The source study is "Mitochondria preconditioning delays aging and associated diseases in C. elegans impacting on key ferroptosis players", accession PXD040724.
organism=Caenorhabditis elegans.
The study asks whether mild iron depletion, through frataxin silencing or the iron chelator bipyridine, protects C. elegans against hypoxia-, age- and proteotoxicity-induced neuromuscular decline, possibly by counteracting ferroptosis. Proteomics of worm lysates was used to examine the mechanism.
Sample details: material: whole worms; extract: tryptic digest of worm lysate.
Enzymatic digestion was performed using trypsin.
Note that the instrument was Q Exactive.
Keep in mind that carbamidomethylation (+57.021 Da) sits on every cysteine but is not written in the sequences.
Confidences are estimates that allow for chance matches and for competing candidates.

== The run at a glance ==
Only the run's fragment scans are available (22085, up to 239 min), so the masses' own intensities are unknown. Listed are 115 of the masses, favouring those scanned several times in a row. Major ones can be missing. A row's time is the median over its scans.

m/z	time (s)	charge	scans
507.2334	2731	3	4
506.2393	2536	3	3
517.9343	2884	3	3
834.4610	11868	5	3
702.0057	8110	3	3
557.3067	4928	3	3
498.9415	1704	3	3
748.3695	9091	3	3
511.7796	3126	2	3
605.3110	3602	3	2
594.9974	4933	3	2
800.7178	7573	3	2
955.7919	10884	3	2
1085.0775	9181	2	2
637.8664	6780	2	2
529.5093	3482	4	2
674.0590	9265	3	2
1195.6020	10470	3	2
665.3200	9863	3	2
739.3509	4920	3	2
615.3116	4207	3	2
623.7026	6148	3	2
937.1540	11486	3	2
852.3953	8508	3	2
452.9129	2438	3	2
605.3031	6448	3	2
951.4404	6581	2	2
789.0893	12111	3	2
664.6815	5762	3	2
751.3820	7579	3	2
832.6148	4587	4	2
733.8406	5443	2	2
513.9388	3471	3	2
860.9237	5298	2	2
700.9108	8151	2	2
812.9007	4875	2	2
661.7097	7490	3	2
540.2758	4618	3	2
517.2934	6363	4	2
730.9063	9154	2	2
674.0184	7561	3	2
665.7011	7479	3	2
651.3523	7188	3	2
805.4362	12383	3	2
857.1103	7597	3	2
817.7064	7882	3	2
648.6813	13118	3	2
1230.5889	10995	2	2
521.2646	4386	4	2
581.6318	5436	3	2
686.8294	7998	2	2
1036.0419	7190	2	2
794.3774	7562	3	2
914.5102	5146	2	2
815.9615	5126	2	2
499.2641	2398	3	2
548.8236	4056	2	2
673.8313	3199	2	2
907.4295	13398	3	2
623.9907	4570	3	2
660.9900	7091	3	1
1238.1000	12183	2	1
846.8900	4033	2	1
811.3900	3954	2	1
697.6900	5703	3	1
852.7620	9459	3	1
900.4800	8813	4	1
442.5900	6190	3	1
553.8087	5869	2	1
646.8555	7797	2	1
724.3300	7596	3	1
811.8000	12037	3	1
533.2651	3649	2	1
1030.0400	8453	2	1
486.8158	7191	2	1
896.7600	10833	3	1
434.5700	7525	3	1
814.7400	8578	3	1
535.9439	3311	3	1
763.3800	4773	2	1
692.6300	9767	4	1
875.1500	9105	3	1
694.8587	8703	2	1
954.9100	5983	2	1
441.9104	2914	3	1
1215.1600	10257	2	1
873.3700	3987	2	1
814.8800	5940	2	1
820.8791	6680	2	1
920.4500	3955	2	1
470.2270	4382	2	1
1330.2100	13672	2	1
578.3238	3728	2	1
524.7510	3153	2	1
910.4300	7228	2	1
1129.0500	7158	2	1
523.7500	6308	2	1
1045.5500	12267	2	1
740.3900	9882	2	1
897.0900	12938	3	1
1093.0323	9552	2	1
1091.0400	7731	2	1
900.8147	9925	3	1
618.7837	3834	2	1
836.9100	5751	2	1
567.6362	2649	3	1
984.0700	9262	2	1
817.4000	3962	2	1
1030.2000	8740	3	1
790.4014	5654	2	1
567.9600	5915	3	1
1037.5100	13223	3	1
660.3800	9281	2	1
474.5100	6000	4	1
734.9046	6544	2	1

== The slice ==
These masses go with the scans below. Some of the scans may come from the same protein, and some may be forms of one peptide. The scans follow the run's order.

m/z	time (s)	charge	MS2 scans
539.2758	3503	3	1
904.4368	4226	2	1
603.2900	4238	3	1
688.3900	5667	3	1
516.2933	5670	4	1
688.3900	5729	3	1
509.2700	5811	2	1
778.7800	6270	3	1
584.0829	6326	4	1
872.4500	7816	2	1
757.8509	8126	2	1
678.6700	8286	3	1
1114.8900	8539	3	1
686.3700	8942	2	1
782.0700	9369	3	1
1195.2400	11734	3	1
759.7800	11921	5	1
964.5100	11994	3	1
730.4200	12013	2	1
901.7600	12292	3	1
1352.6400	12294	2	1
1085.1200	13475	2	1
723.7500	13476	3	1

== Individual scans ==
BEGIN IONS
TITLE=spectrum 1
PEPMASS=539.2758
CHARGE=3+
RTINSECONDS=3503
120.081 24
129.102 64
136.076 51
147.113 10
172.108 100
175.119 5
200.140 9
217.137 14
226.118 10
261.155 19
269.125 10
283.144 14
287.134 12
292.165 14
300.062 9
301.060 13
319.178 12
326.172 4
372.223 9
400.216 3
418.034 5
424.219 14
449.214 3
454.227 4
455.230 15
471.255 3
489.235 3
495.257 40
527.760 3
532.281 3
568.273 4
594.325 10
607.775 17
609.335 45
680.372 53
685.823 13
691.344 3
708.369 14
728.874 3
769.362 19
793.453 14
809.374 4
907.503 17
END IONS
Ion assignments: y1 (147.113), y2 (261.155), y3 (424.219), y4 (495.257), y5 (594.325), y6 (708.369), b2 (292.165), b3 (455.230), y1-H2O (129.102), y6-NH3 (691.344), internal PLD (326.172), internal PLDQ (454.227), internal YPLD (489.235), internal PLDQN (568.273), imm. Y (136.076)
Possible sequences: {"YKYPLDQNVAYNK": 0.99}

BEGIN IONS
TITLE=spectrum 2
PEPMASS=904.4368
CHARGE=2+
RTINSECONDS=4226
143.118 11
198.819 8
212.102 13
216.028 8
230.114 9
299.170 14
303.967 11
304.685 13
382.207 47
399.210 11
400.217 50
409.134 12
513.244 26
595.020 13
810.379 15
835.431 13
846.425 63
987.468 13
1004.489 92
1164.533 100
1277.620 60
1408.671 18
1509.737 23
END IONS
Ion assignments: y8 (846.425), y10 (1004.489), y11 (1164.533), y12 (1277.620), y13 (1408.671), b3 (299.170), b4 (400.217), y10-NH3 (987.468), y15-H2O++ (810.379), b4-H2O (382.207), b5-H2O (513.244), a2 (143.118), internal QT-H2O (212.102), internal QT (230.114)
Possible sequences: {"AVQTMLCGTSANENAIK": 0.90}

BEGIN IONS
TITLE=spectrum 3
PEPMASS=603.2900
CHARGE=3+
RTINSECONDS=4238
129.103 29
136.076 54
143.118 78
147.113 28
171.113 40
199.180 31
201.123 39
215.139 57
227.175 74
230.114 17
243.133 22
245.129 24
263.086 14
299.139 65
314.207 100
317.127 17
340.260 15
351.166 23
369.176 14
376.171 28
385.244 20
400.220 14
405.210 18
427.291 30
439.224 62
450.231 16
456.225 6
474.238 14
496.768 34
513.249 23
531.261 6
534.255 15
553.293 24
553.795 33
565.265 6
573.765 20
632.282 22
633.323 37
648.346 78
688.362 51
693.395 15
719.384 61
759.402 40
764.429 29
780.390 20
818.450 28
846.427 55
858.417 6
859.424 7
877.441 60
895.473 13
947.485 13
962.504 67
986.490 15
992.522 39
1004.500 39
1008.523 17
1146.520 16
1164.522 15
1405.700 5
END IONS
The same neutral mass as scan 2, in a different charge state and at about the same time. The peaks in common include scan 2's b4, y8, y10 and y11.
Ion assignments: y1 (147.113), y6 (688.362), y7 (759.402), y8 (846.427), y9 (947.485), y9++ (474.238), y10 (1004.500), y11 (1164.522), b2 (171.113), b4 (400.220), b5 (531.261), y1-H2O (129.103), y3-NH3 (314.207), y10-H2O (986.490), y11-H2O (1146.520), y11-H2O++ (573.765), b5-H2O (513.249), a2 (143.118)
Possible sequences: {"AVQTMLCGTSANENAIK": 0.90}

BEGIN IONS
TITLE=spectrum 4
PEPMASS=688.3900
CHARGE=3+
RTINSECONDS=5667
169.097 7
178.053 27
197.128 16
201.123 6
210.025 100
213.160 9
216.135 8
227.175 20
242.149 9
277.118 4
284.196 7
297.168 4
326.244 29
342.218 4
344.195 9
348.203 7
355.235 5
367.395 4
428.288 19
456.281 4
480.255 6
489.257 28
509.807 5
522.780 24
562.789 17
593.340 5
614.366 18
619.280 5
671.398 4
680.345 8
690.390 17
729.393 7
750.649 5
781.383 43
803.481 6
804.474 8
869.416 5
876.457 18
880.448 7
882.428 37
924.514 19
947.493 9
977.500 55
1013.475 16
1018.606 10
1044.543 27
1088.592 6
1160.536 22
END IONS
Ion assignments: y4 (428.288), y5 (614.366), y6 (729.393), y7 (876.457), y8 (947.493), y9 (1044.543), y9++ (522.780), b2 (216.135), b9 (1018.606), b9++ (509.807), y2-NH3 (201.123), internal PIH (348.203), internal KVDI (456.281), internal HKVD (480.255), internal PIHKVD (690.390)
Possible sequences: {"SKPIHKVDIPAFDWPIAK picked at isotope +1": 0.90}

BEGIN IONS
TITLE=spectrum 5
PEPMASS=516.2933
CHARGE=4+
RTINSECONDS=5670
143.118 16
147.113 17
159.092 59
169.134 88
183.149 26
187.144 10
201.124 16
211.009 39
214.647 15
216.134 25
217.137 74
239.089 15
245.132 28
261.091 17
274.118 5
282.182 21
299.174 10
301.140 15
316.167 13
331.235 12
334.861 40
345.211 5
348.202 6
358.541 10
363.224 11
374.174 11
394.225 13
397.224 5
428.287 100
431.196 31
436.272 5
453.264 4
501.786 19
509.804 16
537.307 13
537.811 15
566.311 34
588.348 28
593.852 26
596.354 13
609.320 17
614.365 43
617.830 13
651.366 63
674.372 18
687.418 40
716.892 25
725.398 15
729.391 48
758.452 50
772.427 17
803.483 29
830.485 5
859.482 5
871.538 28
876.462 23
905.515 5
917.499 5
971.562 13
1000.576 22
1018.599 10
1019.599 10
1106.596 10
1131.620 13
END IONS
Ion assignments: y1 (147.113), y3 (331.235), y4 (428.287), y4++ (214.647), y5 (614.365), y6 (729.391), y7 (876.462), b2 (216.134), b8 (905.515), b8++ (453.264), b9 (1018.599), b9++ (509.804), b11++ (593.852), y2-NH3 (201.124), y5-NH3++ (299.174), internal IPA (282.182), internal PAF (316.167), internal PIH (348.202), internal WPI (397.224), internal PAFD (431.196), imm. W (159.092), b9 M+1 (1019.599)
Possible sequences: {"SKPIHKVDIPAFDWPIAK": 0.99}

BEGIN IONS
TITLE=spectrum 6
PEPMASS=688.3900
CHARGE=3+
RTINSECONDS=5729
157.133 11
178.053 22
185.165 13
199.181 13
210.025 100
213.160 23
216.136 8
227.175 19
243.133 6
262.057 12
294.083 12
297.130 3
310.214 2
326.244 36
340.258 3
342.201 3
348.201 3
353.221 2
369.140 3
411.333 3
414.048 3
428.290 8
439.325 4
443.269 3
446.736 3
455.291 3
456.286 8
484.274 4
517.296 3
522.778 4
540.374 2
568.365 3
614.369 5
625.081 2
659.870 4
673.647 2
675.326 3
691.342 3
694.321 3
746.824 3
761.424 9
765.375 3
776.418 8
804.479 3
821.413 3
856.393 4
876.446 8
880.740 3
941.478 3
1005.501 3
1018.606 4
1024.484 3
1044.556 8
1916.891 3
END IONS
Ion assignments: y4 (428.290), y5 (614.369), y9 (1044.556), y9++ (522.778), b2 (216.136), b9 (1018.606)
Possible sequences: {"SKPIHKVDIPAFDWPIAK picked at isotope +1": 0.85, "another sequence or form": 0.15}

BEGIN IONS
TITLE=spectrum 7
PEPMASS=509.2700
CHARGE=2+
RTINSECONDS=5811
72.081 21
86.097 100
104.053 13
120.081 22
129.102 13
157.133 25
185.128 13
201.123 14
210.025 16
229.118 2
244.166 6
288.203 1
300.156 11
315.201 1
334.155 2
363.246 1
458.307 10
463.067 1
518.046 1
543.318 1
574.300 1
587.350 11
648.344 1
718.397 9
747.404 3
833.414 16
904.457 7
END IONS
Ion assignments: y2 (288.203), y4 (458.307), y5 (587.350), y6 (718.397), y7 (833.414), y8 (904.457), b2 (185.128), b3 (300.156), a2 (157.133), imm. L/I (86.097), imm. M (104.053)
Possible sequences: {"LADMEGLLR": 0.90}

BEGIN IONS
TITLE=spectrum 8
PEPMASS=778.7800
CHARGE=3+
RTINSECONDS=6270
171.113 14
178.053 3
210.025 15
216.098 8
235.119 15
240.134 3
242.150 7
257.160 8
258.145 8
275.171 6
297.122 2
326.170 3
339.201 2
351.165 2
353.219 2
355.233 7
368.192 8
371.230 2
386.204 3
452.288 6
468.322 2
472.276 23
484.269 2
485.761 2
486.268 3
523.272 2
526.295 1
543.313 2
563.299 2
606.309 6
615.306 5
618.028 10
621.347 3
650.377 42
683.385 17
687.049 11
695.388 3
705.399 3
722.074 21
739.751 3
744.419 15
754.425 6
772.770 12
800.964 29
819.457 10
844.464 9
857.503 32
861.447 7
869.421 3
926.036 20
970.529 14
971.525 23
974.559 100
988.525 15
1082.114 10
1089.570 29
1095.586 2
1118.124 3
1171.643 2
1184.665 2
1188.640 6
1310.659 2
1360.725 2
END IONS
Ion assignments: y5 (563.299), y8 (844.464), y12++ (650.377), y14++ (744.419), y15++ (800.964), y16++ (857.503), y17++ (926.036), y18++ (974.559), y20++ (1082.114), b2 (171.113), b3 (258.145), b4 (386.204), b3-H2O (240.134), b4-H2O (368.192), parent-NH3+++ (772.770), internal SQ (216.098), internal PH (235.119), internal ALG (242.150), internal PALG (339.201)
Possible sequences: {"VASQPHLITSLVSRPALGSFPR picked at isotope +1": 0.90}

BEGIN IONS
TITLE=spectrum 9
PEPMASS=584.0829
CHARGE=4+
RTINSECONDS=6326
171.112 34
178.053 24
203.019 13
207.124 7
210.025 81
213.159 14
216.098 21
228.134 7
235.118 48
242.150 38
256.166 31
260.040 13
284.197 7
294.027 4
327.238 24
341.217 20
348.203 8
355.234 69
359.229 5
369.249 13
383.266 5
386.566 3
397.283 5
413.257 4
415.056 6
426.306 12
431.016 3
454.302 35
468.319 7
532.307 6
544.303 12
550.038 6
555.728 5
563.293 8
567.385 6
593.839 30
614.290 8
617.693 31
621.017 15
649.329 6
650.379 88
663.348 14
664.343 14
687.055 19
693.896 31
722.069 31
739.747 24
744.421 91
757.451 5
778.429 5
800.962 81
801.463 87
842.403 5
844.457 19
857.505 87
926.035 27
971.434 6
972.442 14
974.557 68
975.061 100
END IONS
Ion assignments: y5 (563.293), y10++ (544.303), y11++ (593.839), y12++ (650.379), y13++ (693.896), y14++ (744.421), y15++ (800.962), y16++ (857.505), y17++ (926.035), y17+++ (617.693), y18++ (974.557), b2 (171.112), internal PH-CO (207.124), internal LV (213.159), internal SQ (216.098), internal PH (235.118), internal ALG (242.150), internal PHL (348.203), y15++ M+1 (801.463), y18++ M+1 (975.061)
Possible sequences: {"VASQPHLITSLVSRPALGSFPR": 0.99}

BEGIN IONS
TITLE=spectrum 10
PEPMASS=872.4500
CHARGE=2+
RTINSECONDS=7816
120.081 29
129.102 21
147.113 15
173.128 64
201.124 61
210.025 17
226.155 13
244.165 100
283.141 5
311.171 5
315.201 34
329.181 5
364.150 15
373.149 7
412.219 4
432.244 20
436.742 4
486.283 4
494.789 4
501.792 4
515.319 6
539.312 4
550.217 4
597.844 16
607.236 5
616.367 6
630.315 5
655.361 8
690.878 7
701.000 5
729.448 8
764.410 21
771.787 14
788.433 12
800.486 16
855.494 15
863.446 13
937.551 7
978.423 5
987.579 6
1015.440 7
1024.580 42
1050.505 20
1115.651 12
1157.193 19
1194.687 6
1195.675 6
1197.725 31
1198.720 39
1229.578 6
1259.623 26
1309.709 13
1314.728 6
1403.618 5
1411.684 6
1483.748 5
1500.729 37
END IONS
Ion assignments: y1 (147.113), y2 (244.165), y3 (315.201), y5 (515.319), y6 (616.367), y7 (729.448), y8 (800.486), y9 (937.551), y10 (1024.580), y12 (1194.687), y12++ (597.844), y13 (1309.709), y13++ (655.361), y14++ (690.878), y15++ (764.410), b3 (364.150), b5 (550.217), b6 (607.236), b10 (1015.440), b12 (1229.578), b15 (1500.729), y1-H2O (129.102), y2-H2O (226.155), b14-H2O (1411.684), parent-H2O++ (863.446), internal IS-CO (173.128), internal IS (201.124), imm. F (120.081)
Possible sequences: {"TDFADGISHALTSIAPK": 0.99}

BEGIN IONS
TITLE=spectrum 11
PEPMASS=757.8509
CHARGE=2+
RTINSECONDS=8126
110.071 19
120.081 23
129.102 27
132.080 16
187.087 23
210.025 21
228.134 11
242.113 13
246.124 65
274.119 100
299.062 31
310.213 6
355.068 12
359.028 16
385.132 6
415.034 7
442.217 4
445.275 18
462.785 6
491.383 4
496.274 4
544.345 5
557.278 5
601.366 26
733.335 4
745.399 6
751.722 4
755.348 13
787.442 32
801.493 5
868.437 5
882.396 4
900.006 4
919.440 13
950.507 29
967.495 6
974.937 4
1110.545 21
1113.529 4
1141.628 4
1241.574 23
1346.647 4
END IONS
Ion assignments: y4 (445.275), y5 (544.345), y6 (601.366), y7 (787.442), y8 (950.507), y9 (1110.545), y10 (1241.574), b2 (274.119), y1-H2O (129.102), a2 (246.124)
Possible sequences: {"SWMCYWGVNALK": 0.99}

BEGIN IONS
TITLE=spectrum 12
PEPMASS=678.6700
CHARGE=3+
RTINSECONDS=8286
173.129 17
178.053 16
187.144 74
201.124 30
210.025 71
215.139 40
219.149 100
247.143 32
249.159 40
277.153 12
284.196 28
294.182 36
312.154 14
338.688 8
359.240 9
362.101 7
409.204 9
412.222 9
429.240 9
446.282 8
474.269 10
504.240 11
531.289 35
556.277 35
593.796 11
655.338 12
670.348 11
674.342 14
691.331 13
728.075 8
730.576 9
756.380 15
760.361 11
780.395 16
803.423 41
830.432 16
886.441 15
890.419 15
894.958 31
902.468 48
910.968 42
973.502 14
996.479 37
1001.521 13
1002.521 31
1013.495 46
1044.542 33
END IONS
Ion assignments: -
Possible sequences: unknown

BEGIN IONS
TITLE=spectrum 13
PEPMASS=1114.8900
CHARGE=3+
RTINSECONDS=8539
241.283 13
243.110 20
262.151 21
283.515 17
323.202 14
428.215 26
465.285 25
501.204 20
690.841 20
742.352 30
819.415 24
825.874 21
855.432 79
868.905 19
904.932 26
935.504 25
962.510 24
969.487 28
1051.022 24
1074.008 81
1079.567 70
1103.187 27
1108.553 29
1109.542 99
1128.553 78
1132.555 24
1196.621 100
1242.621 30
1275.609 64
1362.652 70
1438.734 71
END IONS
Ion assignments: y8 (935.504), y10 (1079.567), y11 (1242.621), y17++ (904.932), y20++ (1074.008), b4 (501.204), b7 (742.352), b8 (855.432), b8++ (428.215), b11 (1196.621), b20++ (1051.022), b21++ (1132.555), y12-NH3 (1362.652)
Possible sequences: {"RDNDVAAIIVEPIQAEGGDHYGSPAFFQGLR": 0.90}

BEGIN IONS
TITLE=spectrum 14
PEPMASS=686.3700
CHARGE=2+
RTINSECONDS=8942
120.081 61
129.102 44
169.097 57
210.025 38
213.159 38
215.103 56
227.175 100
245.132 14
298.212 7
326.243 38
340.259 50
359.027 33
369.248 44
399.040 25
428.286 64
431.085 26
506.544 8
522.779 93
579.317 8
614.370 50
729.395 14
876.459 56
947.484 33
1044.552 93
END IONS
Against scan 5, the neutral mass is about 690.42 Da lighter. The peaks in common include scan 5's y4, y5, y6 and y7. Moved by the same mass: that scan's b8 to 215.103 (b2 here).
Ion assignments: y4 (428.286), y5 (614.370), y6 (729.395), y7 (876.459), y8 (947.484), y9 (1044.552), y9++ (522.779), y10++ (579.317), b2 (215.103), y1-H2O (129.102), internal PA (169.097), imm. F (120.081)
Possible sequences: {"VDIPAFDWPIAK": 0.99}

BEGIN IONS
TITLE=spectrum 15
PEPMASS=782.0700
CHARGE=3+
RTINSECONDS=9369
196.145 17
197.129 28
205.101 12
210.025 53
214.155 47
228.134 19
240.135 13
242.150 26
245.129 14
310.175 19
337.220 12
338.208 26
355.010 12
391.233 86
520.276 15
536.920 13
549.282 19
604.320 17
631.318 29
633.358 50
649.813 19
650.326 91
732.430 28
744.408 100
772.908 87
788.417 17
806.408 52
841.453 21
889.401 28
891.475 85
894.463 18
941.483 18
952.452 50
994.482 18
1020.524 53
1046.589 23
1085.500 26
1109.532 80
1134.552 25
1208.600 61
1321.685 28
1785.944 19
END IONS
Ion assignments: y3 (391.233), y4 (520.276), y5 (633.358), y6 (732.430), y9 (1046.589), b5 (631.318), b6 (744.408), b7 (891.475), b8 (1020.524), b9 (1134.552)
Possible sequences: {"RIETMLFENYNSLVLEPFK picked at isotope +1": 0.95}

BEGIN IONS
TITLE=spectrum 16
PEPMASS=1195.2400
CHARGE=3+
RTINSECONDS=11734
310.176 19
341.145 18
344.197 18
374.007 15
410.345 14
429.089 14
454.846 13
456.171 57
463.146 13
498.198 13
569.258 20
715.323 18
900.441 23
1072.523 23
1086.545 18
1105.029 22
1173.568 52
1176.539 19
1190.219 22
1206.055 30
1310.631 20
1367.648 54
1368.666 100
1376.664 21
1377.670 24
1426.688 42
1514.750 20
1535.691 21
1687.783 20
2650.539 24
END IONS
Ion assignments: -
Possible sequences: no reliable match

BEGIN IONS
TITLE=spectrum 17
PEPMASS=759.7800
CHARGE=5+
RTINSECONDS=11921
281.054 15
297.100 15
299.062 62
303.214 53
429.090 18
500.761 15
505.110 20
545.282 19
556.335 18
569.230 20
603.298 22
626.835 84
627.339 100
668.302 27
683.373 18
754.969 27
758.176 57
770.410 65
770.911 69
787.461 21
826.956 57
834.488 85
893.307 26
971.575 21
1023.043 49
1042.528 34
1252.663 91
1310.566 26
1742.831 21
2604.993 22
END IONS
Ion assignments: y9 (1042.528), y11 (1252.663), y11++ (626.835), y12++ (683.373), y14++ (770.410), y15++ (826.956), y18++ (1023.043), b5 (569.230), b6 (668.302), b13 (1310.566), y11++ M+1 (627.339), y14++ M+1 (770.911)
Possible sequences: {"SFGNYVVDADGNALLDVYTQISSLPLGYNHPDLVK": 0.90}

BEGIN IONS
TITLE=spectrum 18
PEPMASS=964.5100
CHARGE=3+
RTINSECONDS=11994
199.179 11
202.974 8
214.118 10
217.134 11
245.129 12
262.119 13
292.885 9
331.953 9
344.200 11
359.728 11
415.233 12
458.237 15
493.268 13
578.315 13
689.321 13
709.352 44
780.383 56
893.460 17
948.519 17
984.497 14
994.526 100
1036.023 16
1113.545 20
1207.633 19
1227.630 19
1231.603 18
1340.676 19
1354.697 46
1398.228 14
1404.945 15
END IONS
Ion assignments: y4 (493.268), y6 (709.352), y7 (780.383), y8 (893.460), y9 (994.526), y11 (1207.633), y12 (1354.697), b10 (984.497), b11 (1113.545), b13 (1340.676), a2 (199.179), internal VN (214.118), internal ML-CO (217.134), internal ML (245.129), internal FN (262.119), internal VNML (458.237)
Possible sequences: {"ILGGDVNMLAEINPVFNVTIASEQFAK picked at isotope +1": 0.90}

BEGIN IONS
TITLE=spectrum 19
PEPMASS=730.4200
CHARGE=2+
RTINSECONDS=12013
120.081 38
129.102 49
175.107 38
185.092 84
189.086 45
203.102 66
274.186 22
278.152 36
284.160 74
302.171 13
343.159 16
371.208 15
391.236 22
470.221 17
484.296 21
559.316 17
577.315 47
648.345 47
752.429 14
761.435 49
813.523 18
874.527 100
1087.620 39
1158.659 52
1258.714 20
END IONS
Ion assignments: y2 (278.152), y3 (391.236), y4 (577.315), y5 (648.345), y6 (761.435), y7 (874.527), y9 (1087.620), y10 (1158.659), b2 (203.102), b3 (302.171), y1-H2O (129.102), b2-H2O (185.092), b3-H2O (284.160), b5-NH3 (470.221), a2 (175.107), internal LAW (371.208)
Possible sequences: {"TTVANVILAWIMK": 0.99}

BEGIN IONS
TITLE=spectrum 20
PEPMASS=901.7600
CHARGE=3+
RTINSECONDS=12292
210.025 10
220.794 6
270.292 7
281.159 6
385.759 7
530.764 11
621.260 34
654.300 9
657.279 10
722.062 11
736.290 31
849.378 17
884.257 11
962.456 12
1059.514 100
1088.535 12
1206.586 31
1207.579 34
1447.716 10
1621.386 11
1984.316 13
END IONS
Ion assignments: y5 (621.260), y6 (736.290), y7 (849.378), y8 (962.456), y9 (1059.514), y10 (1206.586), y13 (1447.716), y10 M+1 (1207.579)
Possible sequences: {"LVDGCYSFWQGAIFPLLDGEMER": 0.90}

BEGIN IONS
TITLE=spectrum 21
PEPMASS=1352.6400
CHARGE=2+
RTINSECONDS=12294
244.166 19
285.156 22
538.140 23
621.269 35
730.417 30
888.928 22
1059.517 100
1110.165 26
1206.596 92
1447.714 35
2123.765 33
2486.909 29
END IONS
Ion assignments: y5 (621.269), y9 (1059.517), y10 (1206.596), y13 (1447.714)
Possible sequences: {"LVDGCYSFWQGAIFPLLDGEMER picked at isotope +1": 0.60, "another sequence or form": 0.40}

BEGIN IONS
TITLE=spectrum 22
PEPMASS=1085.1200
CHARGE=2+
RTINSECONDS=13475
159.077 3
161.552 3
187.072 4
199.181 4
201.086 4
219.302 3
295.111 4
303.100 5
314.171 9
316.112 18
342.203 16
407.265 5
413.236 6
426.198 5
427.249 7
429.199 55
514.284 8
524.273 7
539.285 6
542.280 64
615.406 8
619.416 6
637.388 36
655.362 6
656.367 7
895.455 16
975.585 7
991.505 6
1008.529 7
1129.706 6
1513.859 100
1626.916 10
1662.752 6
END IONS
Ion assignments: y3 (407.265), y5 (619.416), y8 (975.585), y13 (1513.859), b3 (342.203), b4 (413.236), b5 (542.280), b6 (655.362), b5-H2O (524.273), a2 (199.181), a5 (514.284), internal DA-CO (159.077), internal DA (187.072), internal AE (201.086), internal AEI (314.171), internal DAE (316.112), internal PNDV (426.198), internal LDAE (429.199), b6 M+1 (656.367)
Possible sequences: {"ILDAEIPNDVIENIIVFLK picked at isotope +1": 0.90}

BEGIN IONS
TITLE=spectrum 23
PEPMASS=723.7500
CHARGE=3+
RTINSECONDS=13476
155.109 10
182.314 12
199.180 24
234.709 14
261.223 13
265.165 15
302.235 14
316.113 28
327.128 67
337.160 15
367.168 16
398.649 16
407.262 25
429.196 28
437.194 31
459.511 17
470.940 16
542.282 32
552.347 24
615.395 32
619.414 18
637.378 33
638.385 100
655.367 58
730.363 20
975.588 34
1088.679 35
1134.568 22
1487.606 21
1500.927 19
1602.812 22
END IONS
Ion assignments: y3 (407.262), y5 (619.414), y8 (975.588), y9 (1088.679), b5 (542.282), b6 (655.367), a2 (199.180), internal DAE (316.113), internal PND (327.128), internal LDAE (429.196)
Possible sequences: {"ILDAEIPNDVIENIIVFLK picked at isotope +1": 0.85, "another sequence or form": 0.15}

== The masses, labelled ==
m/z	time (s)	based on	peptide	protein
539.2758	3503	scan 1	YKYPLDQNVAYNK	gta-1
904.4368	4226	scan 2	AVQTMLCGTSANENAIK	gta-1
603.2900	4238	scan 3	AVQTMLCGTSANENAIK	gta-1
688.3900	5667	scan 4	SKPIHKVDIPAFDWPIAK picked at isotope +1	gta-1
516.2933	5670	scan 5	SKPIHKVDIPAFDWPIAK	gta-1
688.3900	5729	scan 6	SKPIHKVDIPAFDWPIAK picked at isotope +1	gta-1
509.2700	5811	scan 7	LADMEGLLR	fntb-1
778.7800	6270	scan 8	VASQPHLITSLVSRPALGSFPR picked at isotope +1	gta-1
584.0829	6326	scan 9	VASQPHLITSLVSRPALGSFPR	gta-1
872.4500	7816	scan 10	TDFADGISHALTSIAPK	gta-1
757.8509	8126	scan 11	SWMCYWGVNALK	fntb-1
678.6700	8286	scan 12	no label	-
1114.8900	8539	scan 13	RDNDVAAIIVEPIQAEGGDHYGSPAFFQGLR	gta-1
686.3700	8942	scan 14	VDIPAFDWPIAK	gta-1
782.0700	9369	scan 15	RIETMLFENYNSLVLEPFK picked at isotope +1	fntb-1
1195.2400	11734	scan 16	no label	-
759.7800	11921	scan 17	SFGNYVVDADGNALLDVYTQISSLPLGYNHPDLVK	gta-1
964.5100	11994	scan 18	ILGGDVNMLAEINPVFNVTIASEQFAK picked at isotope +1	fntb-1
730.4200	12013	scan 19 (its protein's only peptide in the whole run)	TTVANVILAWIMK	C01G5.5 (rests on one peptide)
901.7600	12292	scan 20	LVDGCYSFWQGAIFPLLDGEMER	fntb-1
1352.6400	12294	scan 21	LVDGCYSFWQGAIFPLLDGEMER picked at isotope +1 (uncertain)	fntb-1, if the peptide is right
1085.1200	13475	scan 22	ILDAEIPNDVIENIIVFLK picked at isotope +1	fntb-1
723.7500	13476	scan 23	ILDAEIPNDVIENIIVFLK picked at isotope +1	fntb-1

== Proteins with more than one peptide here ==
- Scans 1, 2, 3, 4, 5, 6, 8, 9, 10, 13, 14 and 17: 8 peptides of Probable 4-aminobutyrate aminotransferase, mitochondrial (gta-1, Q21217). These scans cover residues 64-137, 141-157, 214-231, 235-247 and 267-297 of its 483 residues.
- Scans 7, 11, 15, 18, 20, 22 and 23: 6 peptides of Protein farnesyltransferase subunit beta (fntb-1, Q19752). These scans cover residues 31-49, 89-119, 255-263, 283-305 and 369-395 of its 401 residues. Scan 21 may belong here too.